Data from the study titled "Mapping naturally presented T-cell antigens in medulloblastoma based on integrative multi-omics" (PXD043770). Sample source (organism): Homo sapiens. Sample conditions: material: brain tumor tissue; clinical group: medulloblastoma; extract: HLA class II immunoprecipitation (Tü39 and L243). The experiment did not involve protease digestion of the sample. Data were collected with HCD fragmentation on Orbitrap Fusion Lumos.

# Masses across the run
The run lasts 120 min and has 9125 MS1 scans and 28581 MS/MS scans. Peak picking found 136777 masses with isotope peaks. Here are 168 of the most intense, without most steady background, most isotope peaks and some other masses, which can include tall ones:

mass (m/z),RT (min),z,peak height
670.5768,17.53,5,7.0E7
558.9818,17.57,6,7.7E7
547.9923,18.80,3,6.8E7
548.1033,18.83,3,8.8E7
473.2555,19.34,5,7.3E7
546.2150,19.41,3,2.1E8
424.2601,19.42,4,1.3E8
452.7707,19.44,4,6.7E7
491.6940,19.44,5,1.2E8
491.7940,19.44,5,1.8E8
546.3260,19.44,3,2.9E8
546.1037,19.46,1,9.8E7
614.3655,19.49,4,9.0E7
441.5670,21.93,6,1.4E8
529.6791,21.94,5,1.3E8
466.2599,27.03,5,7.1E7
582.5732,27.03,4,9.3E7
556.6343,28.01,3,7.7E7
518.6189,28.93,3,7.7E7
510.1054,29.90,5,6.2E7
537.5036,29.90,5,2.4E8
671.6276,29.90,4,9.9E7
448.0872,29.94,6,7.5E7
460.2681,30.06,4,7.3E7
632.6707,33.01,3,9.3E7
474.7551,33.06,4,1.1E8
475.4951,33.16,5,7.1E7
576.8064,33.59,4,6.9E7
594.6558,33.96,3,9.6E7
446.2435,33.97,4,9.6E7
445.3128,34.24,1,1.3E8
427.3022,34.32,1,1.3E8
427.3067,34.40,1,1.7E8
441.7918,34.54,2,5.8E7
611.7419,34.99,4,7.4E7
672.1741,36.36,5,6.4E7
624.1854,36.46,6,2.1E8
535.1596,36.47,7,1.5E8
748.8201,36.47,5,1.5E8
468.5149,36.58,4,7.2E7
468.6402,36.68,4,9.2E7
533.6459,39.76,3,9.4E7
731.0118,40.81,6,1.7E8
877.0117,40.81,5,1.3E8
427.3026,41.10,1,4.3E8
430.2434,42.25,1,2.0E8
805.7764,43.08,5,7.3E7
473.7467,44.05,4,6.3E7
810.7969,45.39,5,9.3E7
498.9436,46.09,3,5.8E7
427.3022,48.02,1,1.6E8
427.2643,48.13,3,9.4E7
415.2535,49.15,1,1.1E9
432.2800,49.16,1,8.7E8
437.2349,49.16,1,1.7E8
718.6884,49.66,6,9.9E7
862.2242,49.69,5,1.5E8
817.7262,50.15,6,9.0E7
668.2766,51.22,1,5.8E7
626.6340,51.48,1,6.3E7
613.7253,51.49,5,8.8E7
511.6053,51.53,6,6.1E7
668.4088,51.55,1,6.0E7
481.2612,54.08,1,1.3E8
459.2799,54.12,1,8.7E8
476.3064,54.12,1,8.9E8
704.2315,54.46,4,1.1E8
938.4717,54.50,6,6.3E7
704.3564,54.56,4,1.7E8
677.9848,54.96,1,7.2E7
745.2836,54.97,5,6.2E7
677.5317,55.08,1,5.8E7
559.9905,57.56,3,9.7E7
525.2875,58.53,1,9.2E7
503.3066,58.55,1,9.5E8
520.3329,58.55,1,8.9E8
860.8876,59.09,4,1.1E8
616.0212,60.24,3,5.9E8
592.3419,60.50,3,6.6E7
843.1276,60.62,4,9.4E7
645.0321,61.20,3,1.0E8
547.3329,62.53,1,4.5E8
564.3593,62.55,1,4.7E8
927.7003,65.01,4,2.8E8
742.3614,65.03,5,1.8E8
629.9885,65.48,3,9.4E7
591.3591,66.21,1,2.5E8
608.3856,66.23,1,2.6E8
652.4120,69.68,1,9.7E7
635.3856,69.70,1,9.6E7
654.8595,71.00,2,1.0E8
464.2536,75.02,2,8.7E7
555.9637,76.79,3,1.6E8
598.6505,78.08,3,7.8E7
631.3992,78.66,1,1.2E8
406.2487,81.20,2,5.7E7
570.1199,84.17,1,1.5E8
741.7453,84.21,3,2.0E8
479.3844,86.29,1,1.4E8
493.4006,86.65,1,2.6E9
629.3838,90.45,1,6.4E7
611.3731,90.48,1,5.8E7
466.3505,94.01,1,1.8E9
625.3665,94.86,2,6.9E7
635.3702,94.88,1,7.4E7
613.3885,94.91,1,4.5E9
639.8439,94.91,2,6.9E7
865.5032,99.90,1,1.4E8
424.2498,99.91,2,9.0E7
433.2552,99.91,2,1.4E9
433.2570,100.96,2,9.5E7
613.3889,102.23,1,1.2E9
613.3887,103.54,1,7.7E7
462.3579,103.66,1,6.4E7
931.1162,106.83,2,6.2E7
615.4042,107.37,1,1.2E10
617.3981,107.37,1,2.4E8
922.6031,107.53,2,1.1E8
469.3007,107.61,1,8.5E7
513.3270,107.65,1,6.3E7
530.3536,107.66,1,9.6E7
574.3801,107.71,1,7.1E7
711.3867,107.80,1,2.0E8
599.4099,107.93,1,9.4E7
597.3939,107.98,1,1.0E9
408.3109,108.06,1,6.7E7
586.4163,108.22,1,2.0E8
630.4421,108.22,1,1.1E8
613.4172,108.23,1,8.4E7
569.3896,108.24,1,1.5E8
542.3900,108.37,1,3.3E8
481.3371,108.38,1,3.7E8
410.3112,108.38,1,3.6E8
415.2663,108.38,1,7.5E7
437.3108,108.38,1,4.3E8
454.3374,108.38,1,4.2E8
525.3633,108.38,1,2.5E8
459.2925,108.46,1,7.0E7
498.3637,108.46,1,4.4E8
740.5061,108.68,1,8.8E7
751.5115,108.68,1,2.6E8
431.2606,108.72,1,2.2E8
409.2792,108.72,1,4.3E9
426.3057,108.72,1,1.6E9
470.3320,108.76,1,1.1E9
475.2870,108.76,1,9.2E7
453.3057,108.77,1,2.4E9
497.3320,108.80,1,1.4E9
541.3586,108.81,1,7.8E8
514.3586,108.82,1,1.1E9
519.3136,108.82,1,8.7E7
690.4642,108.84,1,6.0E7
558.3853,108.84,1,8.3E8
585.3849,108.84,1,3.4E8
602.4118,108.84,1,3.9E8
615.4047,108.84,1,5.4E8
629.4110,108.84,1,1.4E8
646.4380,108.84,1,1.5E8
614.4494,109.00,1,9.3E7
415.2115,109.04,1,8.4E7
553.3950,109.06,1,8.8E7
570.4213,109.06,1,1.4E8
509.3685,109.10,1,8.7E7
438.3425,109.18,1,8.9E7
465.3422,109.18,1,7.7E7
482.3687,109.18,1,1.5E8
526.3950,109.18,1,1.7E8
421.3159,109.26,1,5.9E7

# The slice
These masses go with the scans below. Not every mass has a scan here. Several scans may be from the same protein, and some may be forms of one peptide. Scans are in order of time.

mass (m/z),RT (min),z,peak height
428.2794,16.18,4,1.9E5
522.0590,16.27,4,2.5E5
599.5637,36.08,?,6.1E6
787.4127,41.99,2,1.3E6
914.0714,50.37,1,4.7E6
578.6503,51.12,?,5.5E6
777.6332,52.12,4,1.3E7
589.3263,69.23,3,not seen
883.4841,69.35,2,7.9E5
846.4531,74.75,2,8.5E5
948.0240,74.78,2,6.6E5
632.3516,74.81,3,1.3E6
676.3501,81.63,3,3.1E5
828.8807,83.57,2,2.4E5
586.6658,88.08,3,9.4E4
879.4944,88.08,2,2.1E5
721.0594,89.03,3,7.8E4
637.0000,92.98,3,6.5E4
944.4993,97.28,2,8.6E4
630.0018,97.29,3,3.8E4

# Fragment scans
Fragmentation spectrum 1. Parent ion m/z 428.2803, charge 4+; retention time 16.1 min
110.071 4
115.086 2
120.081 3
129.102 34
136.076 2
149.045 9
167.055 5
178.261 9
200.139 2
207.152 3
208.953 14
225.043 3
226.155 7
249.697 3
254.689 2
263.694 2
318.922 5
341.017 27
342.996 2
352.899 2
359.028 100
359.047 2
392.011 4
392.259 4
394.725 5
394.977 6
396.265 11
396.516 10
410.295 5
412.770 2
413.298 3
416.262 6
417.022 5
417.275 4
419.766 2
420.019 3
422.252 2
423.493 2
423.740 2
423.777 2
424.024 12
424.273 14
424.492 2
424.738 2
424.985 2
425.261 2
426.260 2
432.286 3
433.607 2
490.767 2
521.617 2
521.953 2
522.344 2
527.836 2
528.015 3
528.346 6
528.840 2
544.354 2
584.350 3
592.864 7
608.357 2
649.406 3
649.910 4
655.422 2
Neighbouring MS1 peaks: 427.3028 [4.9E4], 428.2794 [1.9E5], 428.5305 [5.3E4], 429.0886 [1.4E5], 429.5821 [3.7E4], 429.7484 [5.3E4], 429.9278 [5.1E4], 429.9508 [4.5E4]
Suggested sequence: RKKIEKRNLKLRQ [0.99]
Explained peaks: b3(2+) 207.152 | b4-H2O(2+) 254.689 | b4(2+) 263.694 | b6(2+) 392.259 | b3 413.298 | y3 416.262 | prec-H2O(4+) 423.777 | prec-NH3(4+) 424.024 | prec-NH3(4+)+i 424.273 | b10(3+) 432.286 | y8(2+) 528.346 | y4 544.354 | y9-NH3(2+) 584.350 | y9(2+) 592.864 | y10(2+) 649.406 | b5 655.422

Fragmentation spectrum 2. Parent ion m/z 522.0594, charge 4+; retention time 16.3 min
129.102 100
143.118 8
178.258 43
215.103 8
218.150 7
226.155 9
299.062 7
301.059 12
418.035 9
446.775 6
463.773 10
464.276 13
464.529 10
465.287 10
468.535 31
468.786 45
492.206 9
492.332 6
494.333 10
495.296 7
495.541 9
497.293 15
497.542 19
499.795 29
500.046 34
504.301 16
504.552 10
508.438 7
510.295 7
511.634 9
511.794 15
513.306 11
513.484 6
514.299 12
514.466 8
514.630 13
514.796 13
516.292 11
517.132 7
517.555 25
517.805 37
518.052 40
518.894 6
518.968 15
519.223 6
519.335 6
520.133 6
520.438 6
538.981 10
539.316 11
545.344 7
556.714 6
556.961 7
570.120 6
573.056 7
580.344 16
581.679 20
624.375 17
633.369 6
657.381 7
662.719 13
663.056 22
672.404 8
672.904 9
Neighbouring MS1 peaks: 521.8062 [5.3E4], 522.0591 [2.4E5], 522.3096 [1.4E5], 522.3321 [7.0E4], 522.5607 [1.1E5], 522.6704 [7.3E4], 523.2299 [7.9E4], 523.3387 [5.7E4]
Suggested sequence: VDKKAAGAGKVTKSAQKAQKA [0.90]
Explained peaks: b2 215.103 | y2 218.150 | b10(2+) 463.773 | y19(4+) 468.535 | y19(4+)+i 468.786 | y20(4+) 497.293 | y20(4+)+i 497.542 | b11-H2O(2+) 504.301 | b11(2+) 513.306 | b16(3+) 514.299 | b16(3+)+i 514.630 | prec-H2O(4+) 517.555 | prec-NH3(4+) 517.805 | prec-NH3(4+)+i 518.052 | y17(3+) 538.981 | y17(3+)+i 539.316 | y5 545.344 | y11(2+) 580.344 | y18(3+) 581.679 | y19(3+) 624.375 | y20(3+) 662.719 | y20(3+)+i 663.056 | y13(2+) 672.904

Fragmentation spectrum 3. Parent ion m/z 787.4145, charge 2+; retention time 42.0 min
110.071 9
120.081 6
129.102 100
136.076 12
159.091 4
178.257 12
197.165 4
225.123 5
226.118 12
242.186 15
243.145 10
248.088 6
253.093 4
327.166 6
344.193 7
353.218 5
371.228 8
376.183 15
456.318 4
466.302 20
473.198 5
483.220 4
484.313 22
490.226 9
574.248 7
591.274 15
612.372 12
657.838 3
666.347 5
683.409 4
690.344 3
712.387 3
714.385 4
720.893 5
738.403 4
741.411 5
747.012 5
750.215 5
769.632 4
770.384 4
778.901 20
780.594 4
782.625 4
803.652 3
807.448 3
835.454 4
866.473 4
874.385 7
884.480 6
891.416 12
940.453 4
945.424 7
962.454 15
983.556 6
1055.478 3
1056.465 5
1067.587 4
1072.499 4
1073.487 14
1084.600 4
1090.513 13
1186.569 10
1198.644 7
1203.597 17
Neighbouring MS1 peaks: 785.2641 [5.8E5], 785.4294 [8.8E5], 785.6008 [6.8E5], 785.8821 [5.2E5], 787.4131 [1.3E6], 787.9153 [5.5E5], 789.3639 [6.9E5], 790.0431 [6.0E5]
Suggested sequence: (ac)-SLKLQASNVTNKND [0.99]
Explained peaks: b2-H2O 225.123 | int. LK 242.186 | int. NK 243.145 | y2 248.088 | int. TNK 344.193 | b3-H2O 353.218 | b3 371.228 | y3 376.183 | a4 456.318 | b4-H2O 466.302 | y4-NH3 473.198 | b4 484.313 | y4 490.226 | y5-NH3 574.248 | y5 591.274 | b5 612.372 | y12-NH3(2+) 657.838 | y12(2+) 666.347 | b6 683.409 | y6 690.344 | b13-NH3(2+) 712.387 | y13-NH3(2+) 714.385 | b13(2+) 720.893 | prec-NH3(2+) 778.901 | b8-H2O 866.473 | y8-NH3 874.385 | b8 884.480 | y8 891.416 | y9-NH3 945.424 | y9 962.454 | b9 983.556 | y10-H2O 1072.499 | y10-NH3 1073.487 | b10 1084.600 | y10 1090.513 | y11-NH3 1186.569 | b11 1198.644 | y11 1203.597

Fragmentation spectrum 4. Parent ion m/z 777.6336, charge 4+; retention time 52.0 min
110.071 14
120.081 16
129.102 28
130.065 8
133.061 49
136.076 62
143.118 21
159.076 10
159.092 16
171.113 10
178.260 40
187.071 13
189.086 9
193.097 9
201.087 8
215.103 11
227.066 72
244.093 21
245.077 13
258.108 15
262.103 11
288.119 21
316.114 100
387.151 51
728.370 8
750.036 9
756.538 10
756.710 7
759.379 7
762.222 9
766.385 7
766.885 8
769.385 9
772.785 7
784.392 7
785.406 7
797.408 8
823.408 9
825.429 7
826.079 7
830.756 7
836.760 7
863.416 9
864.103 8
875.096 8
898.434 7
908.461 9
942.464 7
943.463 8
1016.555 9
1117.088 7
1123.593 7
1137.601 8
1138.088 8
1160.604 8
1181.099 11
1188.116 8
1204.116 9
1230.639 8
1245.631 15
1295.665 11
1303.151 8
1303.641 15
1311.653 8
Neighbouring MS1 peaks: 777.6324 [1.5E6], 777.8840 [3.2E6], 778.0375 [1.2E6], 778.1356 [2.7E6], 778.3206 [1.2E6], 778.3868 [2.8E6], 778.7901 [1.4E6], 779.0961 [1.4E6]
Suggested sequence: no reliable match

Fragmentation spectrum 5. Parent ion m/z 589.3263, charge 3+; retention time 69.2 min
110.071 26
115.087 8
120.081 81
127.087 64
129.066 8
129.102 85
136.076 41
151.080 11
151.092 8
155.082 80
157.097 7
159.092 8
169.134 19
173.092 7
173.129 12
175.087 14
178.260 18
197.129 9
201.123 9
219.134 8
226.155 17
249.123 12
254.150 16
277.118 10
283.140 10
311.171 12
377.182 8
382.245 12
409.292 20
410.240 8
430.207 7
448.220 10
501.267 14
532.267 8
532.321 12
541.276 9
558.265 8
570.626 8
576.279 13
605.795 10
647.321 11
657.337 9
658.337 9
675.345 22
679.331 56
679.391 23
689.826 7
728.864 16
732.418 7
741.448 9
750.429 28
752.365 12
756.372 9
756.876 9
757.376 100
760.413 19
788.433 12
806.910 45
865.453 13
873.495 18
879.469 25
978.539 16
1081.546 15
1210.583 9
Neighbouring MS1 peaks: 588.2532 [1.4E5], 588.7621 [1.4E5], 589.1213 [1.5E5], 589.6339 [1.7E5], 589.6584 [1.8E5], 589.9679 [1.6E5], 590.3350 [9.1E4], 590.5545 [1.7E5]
Suggested sequence: AGFTAQVIILNHPGQIS [0.99]
Explained peaks: imm(H) 110.071 | imm(F) 120.081 | b2 129.066 | y2-H2O 201.123 | y2 219.134 | int. PGQ 283.140 | b4 377.182 | b5-H2O 430.207 | b5 448.220 | y5 501.267 | b6-H2O 558.265 | b6 576.279 | b7-H2O 657.337 | b7 675.345 | y7 752.365 | b8 788.433 | y8 865.453 | y9 978.539

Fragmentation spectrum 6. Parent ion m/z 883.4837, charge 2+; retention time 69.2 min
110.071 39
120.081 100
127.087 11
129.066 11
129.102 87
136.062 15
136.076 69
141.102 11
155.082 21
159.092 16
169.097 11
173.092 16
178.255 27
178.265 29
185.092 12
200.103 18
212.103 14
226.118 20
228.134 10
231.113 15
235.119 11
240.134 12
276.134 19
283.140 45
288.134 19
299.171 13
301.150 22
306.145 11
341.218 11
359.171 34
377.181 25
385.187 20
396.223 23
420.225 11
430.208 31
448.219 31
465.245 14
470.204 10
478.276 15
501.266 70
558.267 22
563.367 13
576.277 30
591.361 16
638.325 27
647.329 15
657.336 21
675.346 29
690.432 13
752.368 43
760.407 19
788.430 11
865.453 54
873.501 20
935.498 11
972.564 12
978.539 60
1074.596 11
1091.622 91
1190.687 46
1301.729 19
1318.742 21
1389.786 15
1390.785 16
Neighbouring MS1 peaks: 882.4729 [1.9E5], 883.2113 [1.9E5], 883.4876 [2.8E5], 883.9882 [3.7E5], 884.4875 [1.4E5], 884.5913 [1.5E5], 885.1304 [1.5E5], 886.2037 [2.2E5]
Same neutral mass as scan 5, in a different charge state and at about the same time. Recurring here: scan 5's b5, b6, b7, b8, y5, y7, y8 and y9.
Suggested sequence: AGFTAQVIILNHPGQIS [0.99]
Explained peaks: imm(H) 110.071 | imm(F) 120.081 | int. PG-CO 127.087 | b2 129.066 | int. PG 155.082 | int. TA 173.092 | int. AQ 200.103 | int. QV 228.134 | int. HP 235.119 | b3 276.134 | int. PGQ 283.140 | int. GFT-H2O 288.134 | int. AQV 299.171 | int. TAQ 301.150 | int. GFT 306.145 | int. QVI 341.218 | b4-H2O 359.171 | b4 377.181 | int. PGQI 396.223 | a5 420.225 | b5-H2O 430.208 | b5 448.219 | int. ILNH 478.276 | y5 501.266 | b6-H2O 558.267 | b6 576.277 | y6 638.325 | b7-H2O 657.336 | b7 675.346 | y7 752.368 | b8 788.430 | y8 865.453 | y9 978.539 | y10-NH3 1074.596 | y10 1091.622 | y11 1190.687 | y12-NH3 1301.729 | y12 1318.742 | y13 1389.786 | y13+i 1390.785

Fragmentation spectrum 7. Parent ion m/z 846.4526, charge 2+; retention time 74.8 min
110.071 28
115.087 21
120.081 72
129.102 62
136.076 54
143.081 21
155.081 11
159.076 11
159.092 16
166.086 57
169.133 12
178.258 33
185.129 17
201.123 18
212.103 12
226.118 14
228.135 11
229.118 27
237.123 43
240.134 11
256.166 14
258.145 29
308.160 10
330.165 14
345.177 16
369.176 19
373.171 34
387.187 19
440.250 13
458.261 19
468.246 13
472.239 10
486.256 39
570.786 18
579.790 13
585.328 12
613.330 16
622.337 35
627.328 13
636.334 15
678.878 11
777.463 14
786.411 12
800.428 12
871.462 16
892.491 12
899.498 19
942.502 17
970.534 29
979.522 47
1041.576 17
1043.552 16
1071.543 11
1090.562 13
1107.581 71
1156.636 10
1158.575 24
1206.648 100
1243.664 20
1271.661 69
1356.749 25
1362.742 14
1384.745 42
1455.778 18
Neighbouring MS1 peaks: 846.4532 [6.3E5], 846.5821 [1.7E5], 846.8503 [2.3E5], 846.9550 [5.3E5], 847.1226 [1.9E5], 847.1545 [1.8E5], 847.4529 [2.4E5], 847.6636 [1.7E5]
Suggested sequence: LDTGVVQSDRSLIAAF [0.99]
Explained peaks: int. AA-CO 115.087 | imm(F) 120.081 | int. AA 143.081 | int. TG 159.076 | y1 166.086 | int. IA 185.129 | a2 201.123 | int. VQ 228.135 | b2 229.118 | y2 237.123 | int. TGV-H2O 240.134 | int. GVV 256.166 | int. TGV 258.145 | y3 308.160 | b3 330.165 | b4-H2O 369.176 | int. DTGV 373.171 | b4 387.187 | a5 458.261 | b5-H2O 468.246 | b5 486.256 | b11-H2O(2+) 570.786 | b11(2+) 579.790 | b6 585.328 | b12-H2O(2+) 627.328 | b12(2+) 636.334 | y7 777.463 | y8 892.491 | y9 979.522 | a10 1043.552 | b10 1071.543 | y10-NH3 1090.562 | y10 1107.581 | b11 1158.575 | y11 1206.648 | a12 1243.664 | b12 1271.661 | a13 1356.749 | y13 1362.742 | b13 1384.745 | b14 1455.778

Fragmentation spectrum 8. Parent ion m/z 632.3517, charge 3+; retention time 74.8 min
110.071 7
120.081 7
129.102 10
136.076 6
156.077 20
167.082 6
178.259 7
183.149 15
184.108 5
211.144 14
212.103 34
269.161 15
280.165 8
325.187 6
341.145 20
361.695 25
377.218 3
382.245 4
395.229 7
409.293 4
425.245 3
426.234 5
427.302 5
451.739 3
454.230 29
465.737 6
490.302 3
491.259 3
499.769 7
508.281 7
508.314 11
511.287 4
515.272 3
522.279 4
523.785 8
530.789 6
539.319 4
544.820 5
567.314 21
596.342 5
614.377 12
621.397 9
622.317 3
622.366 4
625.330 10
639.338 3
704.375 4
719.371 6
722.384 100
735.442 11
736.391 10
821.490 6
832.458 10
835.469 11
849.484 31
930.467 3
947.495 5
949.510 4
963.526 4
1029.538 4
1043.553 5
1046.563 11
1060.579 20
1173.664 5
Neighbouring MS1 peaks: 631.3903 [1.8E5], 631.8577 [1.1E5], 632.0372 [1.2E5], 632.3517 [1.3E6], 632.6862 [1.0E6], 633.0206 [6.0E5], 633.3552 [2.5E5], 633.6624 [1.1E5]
Suggested sequence: IPPSILNNPNIPNEIIH [0.99]
Explained peaks: imm(H) 110.071 | y1 156.077 | a2 183.149 | int. NP-CO 184.108 | b2 211.144 | int. NP 212.103 | y2 269.161 | int. PNI 325.187 | int. PNE 341.145 | y6(2+) 361.695 | b4-H2O 377.218 | y3 382.245 | b4 395.229 | int. IPNE 454.230 | b5-H2O 490.302 | b5 508.314 | y4 511.287 | y9-NH3(2+) 515.272 | y9(2+) 523.785 | int. PNEII 567.314 | b6 621.397 | y5 625.330 | y6-H2O 704.375 | y6 722.384 | b7 735.442 | a8 821.490 | b8-NH3 832.458 | y7 835.469 | b8 849.484 | y8 949.510 | y9-NH3 1029.538 | b10-NH3 1043.553 | y9 1046.563 | b10 1060.579 | b11 1173.664

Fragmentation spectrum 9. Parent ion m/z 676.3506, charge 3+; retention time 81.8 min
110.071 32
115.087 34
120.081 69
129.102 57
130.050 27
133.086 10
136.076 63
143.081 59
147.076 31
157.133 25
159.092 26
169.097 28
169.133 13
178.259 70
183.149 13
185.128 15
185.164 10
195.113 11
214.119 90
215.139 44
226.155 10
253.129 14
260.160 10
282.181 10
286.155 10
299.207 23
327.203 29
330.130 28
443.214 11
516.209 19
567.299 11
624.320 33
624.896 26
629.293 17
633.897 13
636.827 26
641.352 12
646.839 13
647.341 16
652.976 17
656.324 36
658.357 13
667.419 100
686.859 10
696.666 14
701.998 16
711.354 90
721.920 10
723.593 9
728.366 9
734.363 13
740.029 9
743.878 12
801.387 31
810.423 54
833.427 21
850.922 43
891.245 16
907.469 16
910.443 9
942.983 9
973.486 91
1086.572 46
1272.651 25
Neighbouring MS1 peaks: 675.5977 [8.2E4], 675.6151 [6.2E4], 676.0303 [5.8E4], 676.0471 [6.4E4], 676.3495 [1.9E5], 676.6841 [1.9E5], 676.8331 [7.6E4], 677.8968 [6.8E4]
Suggested sequence: AAALVDDVWLYVSGGRTPH [0.99]
Explained peaks: imm(H) 110.071 | a2 115.087 | imm(Y) 136.076 | b2 143.081 | int. AL-CO 157.133 | imm(W) 159.092 | int. AL 185.128 | b3 214.119 | y2 253.129 | int. VW 286.155 | a4 299.207 | b4 327.203 | int. VDD 330.130 | int. LVDD 443.214 | int. DDVW 516.209 | y5 567.299 | y6 624.320 | y11(2+) 636.827 | b7 656.324 | y7 711.354 | y13(2+) 743.878 | y14(2+) 801.387 | y8 810.423 | y15(2+) 850.922 | y16(2+) 907.469 | y17(2+) 942.983 | y9 973.486 | y10 1086.572 | y11 1272.651

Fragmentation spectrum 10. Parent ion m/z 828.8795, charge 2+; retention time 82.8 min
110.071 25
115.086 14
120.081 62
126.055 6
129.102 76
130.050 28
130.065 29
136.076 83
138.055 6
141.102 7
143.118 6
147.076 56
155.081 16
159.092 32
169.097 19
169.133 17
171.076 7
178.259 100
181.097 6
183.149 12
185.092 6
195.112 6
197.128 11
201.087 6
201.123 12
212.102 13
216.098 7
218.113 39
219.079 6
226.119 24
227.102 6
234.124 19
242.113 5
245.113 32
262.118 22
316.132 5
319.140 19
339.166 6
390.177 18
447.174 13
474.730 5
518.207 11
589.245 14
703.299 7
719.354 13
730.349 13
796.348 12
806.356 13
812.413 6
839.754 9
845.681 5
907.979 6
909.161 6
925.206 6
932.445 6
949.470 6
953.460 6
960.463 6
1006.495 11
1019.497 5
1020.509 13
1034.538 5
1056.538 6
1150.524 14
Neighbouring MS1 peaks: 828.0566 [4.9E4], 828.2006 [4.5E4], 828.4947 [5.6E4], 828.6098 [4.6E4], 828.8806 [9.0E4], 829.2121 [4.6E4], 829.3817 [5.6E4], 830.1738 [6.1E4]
Suggested sequence: NFGAFSINPAMM(ox)AAAQ [0.85]; NFGAFSINPAM(ox)MAAAQ [0.10]
Explained peaks under the best match: imm(F) 120.081 | y1-NH3 130.050 | y1 147.076 | y2-NH3 201.087 | y2 218.113 | a2 234.124 | b2 262.118 | b3 319.140 | b4 390.177 | int. PAMM(ox) 447.174 | int. PAMM(ox)A 518.207 | int. PAMM(ox)AA 589.245 | b7-H2O 719.354 | y8 806.356 | b10 1019.497 | b11 1150.524

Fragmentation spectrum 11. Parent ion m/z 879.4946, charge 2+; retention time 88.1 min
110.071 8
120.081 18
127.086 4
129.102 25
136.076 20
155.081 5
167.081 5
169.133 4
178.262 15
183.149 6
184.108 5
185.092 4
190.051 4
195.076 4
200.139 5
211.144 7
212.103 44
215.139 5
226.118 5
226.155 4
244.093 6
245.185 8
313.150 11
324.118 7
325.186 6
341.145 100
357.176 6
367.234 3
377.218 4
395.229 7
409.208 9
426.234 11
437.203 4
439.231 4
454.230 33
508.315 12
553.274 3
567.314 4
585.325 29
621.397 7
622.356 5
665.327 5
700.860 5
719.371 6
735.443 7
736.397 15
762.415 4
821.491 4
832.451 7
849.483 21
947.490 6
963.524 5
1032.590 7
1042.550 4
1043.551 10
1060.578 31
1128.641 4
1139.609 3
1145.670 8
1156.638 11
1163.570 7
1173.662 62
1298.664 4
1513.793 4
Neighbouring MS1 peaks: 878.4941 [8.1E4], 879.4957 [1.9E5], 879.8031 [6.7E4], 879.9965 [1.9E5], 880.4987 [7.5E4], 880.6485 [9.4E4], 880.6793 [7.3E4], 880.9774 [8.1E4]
Against scan 8, this peptide measures about 137.06 Da lighter. The peaks in common include that scan's b2, b4, b5, b6, b7, b8, b10 and b11. Shifted by that mass: scan 8's y3 to 245.185 (y2 here), y6 to 585.325 (y5 here).
Suggested sequence: IPPSILNNPNIPNEII [0.99]
Explained peaks: a2 183.149 | b2 211.144 | y2 245.185 | int. PNI 325.186 | int. PNE 341.145 | int. NEI 357.176 | a4 367.234 | b4-H2O 377.218 | b4 395.229 | int. LNNP 439.231 | int. IPNE 454.230 | b5 508.315 | y5-H2O 567.314 | y5 585.325 | b6 621.397 | int. PPSILN 622.356 | int. PNIPNE 665.327 | b7 735.443 | a8 821.491 | b8-NH3 832.451 | b8 849.483 | a10 1032.590 | b10-NH3 1043.551 | b10 1060.578 | a11 1145.670 | b11-NH3 1156.638 | b11 1173.662 | b14 1513.793

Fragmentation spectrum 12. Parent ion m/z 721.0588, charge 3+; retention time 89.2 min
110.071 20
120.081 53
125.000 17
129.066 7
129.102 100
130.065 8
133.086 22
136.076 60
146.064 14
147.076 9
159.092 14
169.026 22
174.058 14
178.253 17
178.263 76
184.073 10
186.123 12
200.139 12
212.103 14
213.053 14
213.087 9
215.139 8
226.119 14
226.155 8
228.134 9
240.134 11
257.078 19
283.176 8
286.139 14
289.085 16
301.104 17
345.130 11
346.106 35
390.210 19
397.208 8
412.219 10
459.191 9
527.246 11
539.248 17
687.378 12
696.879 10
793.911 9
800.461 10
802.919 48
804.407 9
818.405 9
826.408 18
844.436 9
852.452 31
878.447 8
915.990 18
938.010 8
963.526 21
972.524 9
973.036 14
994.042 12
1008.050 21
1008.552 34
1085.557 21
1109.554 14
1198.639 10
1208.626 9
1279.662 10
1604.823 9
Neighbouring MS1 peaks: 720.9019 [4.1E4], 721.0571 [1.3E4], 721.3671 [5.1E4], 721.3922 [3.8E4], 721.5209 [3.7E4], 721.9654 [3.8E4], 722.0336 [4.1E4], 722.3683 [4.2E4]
Suggested sequence: GDETVSRQVLIYLARELAAG [0.90]
Explained peaks: y2-H2O 129.066 | imm(Y) 136.076 | y2 147.076 | y7 687.378 | y8 800.461 | b16(2+) 915.990 | y9 963.526 | b17(2+) 972.524 | b18(2+) 1008.050 | b18(2+)+i 1008.552 | b10 1085.557 | b11 1198.639

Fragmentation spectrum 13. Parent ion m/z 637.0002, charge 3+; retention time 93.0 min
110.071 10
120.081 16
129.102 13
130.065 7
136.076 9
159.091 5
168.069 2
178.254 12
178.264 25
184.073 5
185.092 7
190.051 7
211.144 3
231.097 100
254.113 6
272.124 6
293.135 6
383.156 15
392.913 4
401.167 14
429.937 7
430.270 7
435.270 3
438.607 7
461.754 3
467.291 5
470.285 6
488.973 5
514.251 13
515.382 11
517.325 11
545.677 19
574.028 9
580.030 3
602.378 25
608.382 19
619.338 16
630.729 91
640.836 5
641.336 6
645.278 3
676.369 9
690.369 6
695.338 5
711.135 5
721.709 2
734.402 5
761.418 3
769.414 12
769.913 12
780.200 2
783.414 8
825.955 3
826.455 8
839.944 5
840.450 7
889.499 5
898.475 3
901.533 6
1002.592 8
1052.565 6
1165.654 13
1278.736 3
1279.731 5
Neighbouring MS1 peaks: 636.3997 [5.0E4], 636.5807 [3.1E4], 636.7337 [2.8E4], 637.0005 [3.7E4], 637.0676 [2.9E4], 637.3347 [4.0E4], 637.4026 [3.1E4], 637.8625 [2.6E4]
Suggested sequence: (ac)-AASELYTKFARVWIPD [0.99]
Explained peaks: imm(F) 120.081 | imm(Y) 136.076 | imm(W) 159.091 | b2 185.092 | y2 231.097 | b3-H2O 254.113 | b3 272.124 | b4-H2O 383.156 | b4 401.167 | b5 514.251 | b11(2+) 640.836 | b11(2+)+i 641.336 | b12(2+) 690.369 | b13(2+) 783.414 | b14(2+) 839.944 | b14(2+)+i 840.450 | y15(2+) 898.475

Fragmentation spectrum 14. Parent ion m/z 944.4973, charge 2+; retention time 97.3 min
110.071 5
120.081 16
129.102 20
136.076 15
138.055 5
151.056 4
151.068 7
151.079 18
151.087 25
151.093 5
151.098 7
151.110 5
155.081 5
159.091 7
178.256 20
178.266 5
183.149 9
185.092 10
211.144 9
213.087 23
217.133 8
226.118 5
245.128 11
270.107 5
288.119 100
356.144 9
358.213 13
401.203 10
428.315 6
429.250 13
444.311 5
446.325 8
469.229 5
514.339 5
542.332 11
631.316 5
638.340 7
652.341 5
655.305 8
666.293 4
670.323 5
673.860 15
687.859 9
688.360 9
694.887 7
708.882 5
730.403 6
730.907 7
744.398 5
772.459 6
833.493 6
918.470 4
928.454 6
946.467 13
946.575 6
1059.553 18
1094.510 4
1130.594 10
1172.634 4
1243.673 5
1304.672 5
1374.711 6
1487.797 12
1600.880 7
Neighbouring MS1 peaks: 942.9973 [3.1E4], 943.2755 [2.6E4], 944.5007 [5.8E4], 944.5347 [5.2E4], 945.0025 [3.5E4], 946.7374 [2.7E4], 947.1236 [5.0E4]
Suggested sequence: LPEEWKYLPFLALPDG [0.99]
Explained peaks: imm(F) 120.081 | imm(Y) 136.076 | imm(W) 159.091 | a2 183.149 | b2 211.144 | y3-H2O 270.107 | y3 288.119 | int. PEE 356.144 | int. LPF 358.213 | y4 401.203 | int. PFLA 429.250 | b4 469.229 | int. PFLAL 542.332 | b10(2+) 652.341 | b5 655.305 | int. PEEWK 670.323 | b11(2+) 708.882 | b12(2+) 744.398 | a7 918.470 | b7-H2O 928.454 | b7 946.467 | b8 1059.553 | b12 1487.797 | b13 1600.880

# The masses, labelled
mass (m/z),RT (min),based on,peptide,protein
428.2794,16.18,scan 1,RKKIEKRNLKLRQ,DDX18
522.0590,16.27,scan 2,VDKKAAGAGKVTKSAQKAQKA,EEF1A1 (or a close relative)
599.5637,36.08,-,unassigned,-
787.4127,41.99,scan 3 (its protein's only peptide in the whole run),(ac)-SLKLQASNVTNKND,RALY (rests on one peptide)
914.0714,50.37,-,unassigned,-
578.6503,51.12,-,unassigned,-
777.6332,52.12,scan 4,unassigned,-
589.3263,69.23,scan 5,AGFTAQVIILNHPGQIS,EEF1A1 (or a close relative)
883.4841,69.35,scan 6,AGFTAQVIILNHPGQIS,EEF1A1 (or a close relative)
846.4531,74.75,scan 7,LDTGVVQSDRSLIAAF,MEGF8
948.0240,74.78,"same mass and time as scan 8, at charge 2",IPPSILNNPNIPNEIIH,HNRNPM
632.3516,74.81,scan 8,IPPSILNNPNIPNEIIH,HNRNPM
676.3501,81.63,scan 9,AAALVDDVWLYVSGGRTPH,MEGF8
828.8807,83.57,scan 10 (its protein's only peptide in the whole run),NFGAFSINPAMM(ox)AAAQ (site uncertain),TARDBP (rests on one peptide)
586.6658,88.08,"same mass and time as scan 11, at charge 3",IPPSILNNPNIPNEII,HNRNPM
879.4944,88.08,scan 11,IPPSILNNPNIPNEII,HNRNPM
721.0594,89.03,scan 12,GDETVSRQVLIYLARELAAG,CPD
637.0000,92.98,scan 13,(ac)-AASELYTKFARVWIPD,MYO5A
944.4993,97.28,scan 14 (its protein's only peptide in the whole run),LPEEWKYLPFLALPDG,AVL9 (rests on one peptide)
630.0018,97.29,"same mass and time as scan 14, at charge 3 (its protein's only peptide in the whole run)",LPEEWKYLPFLALPDG,AVL9 (rests on one peptide)

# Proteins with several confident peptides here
- Scans 2, 5 and 6: 2 peptides of Elongation factor 1-alpha 1 (EEF1A1, P68104). These scans cover residues 338-354 and 441-461 of its 462 residues. Each could also come from a close relative.
- Scans 7 and 9: 2 peptides of Multiple epidermal growth factor-like domains protein 8 (MEGF8, Q7Z7M0). These scans cover residues 338-356 and 1351-1366 of its 2845 residues.
- Scans 8 and 11: 2 peptides of Heterogeneous nuclear ribonucleoprotein M (HNRNPM, P52272). These scans cover residues 179-195 of its 730 residues.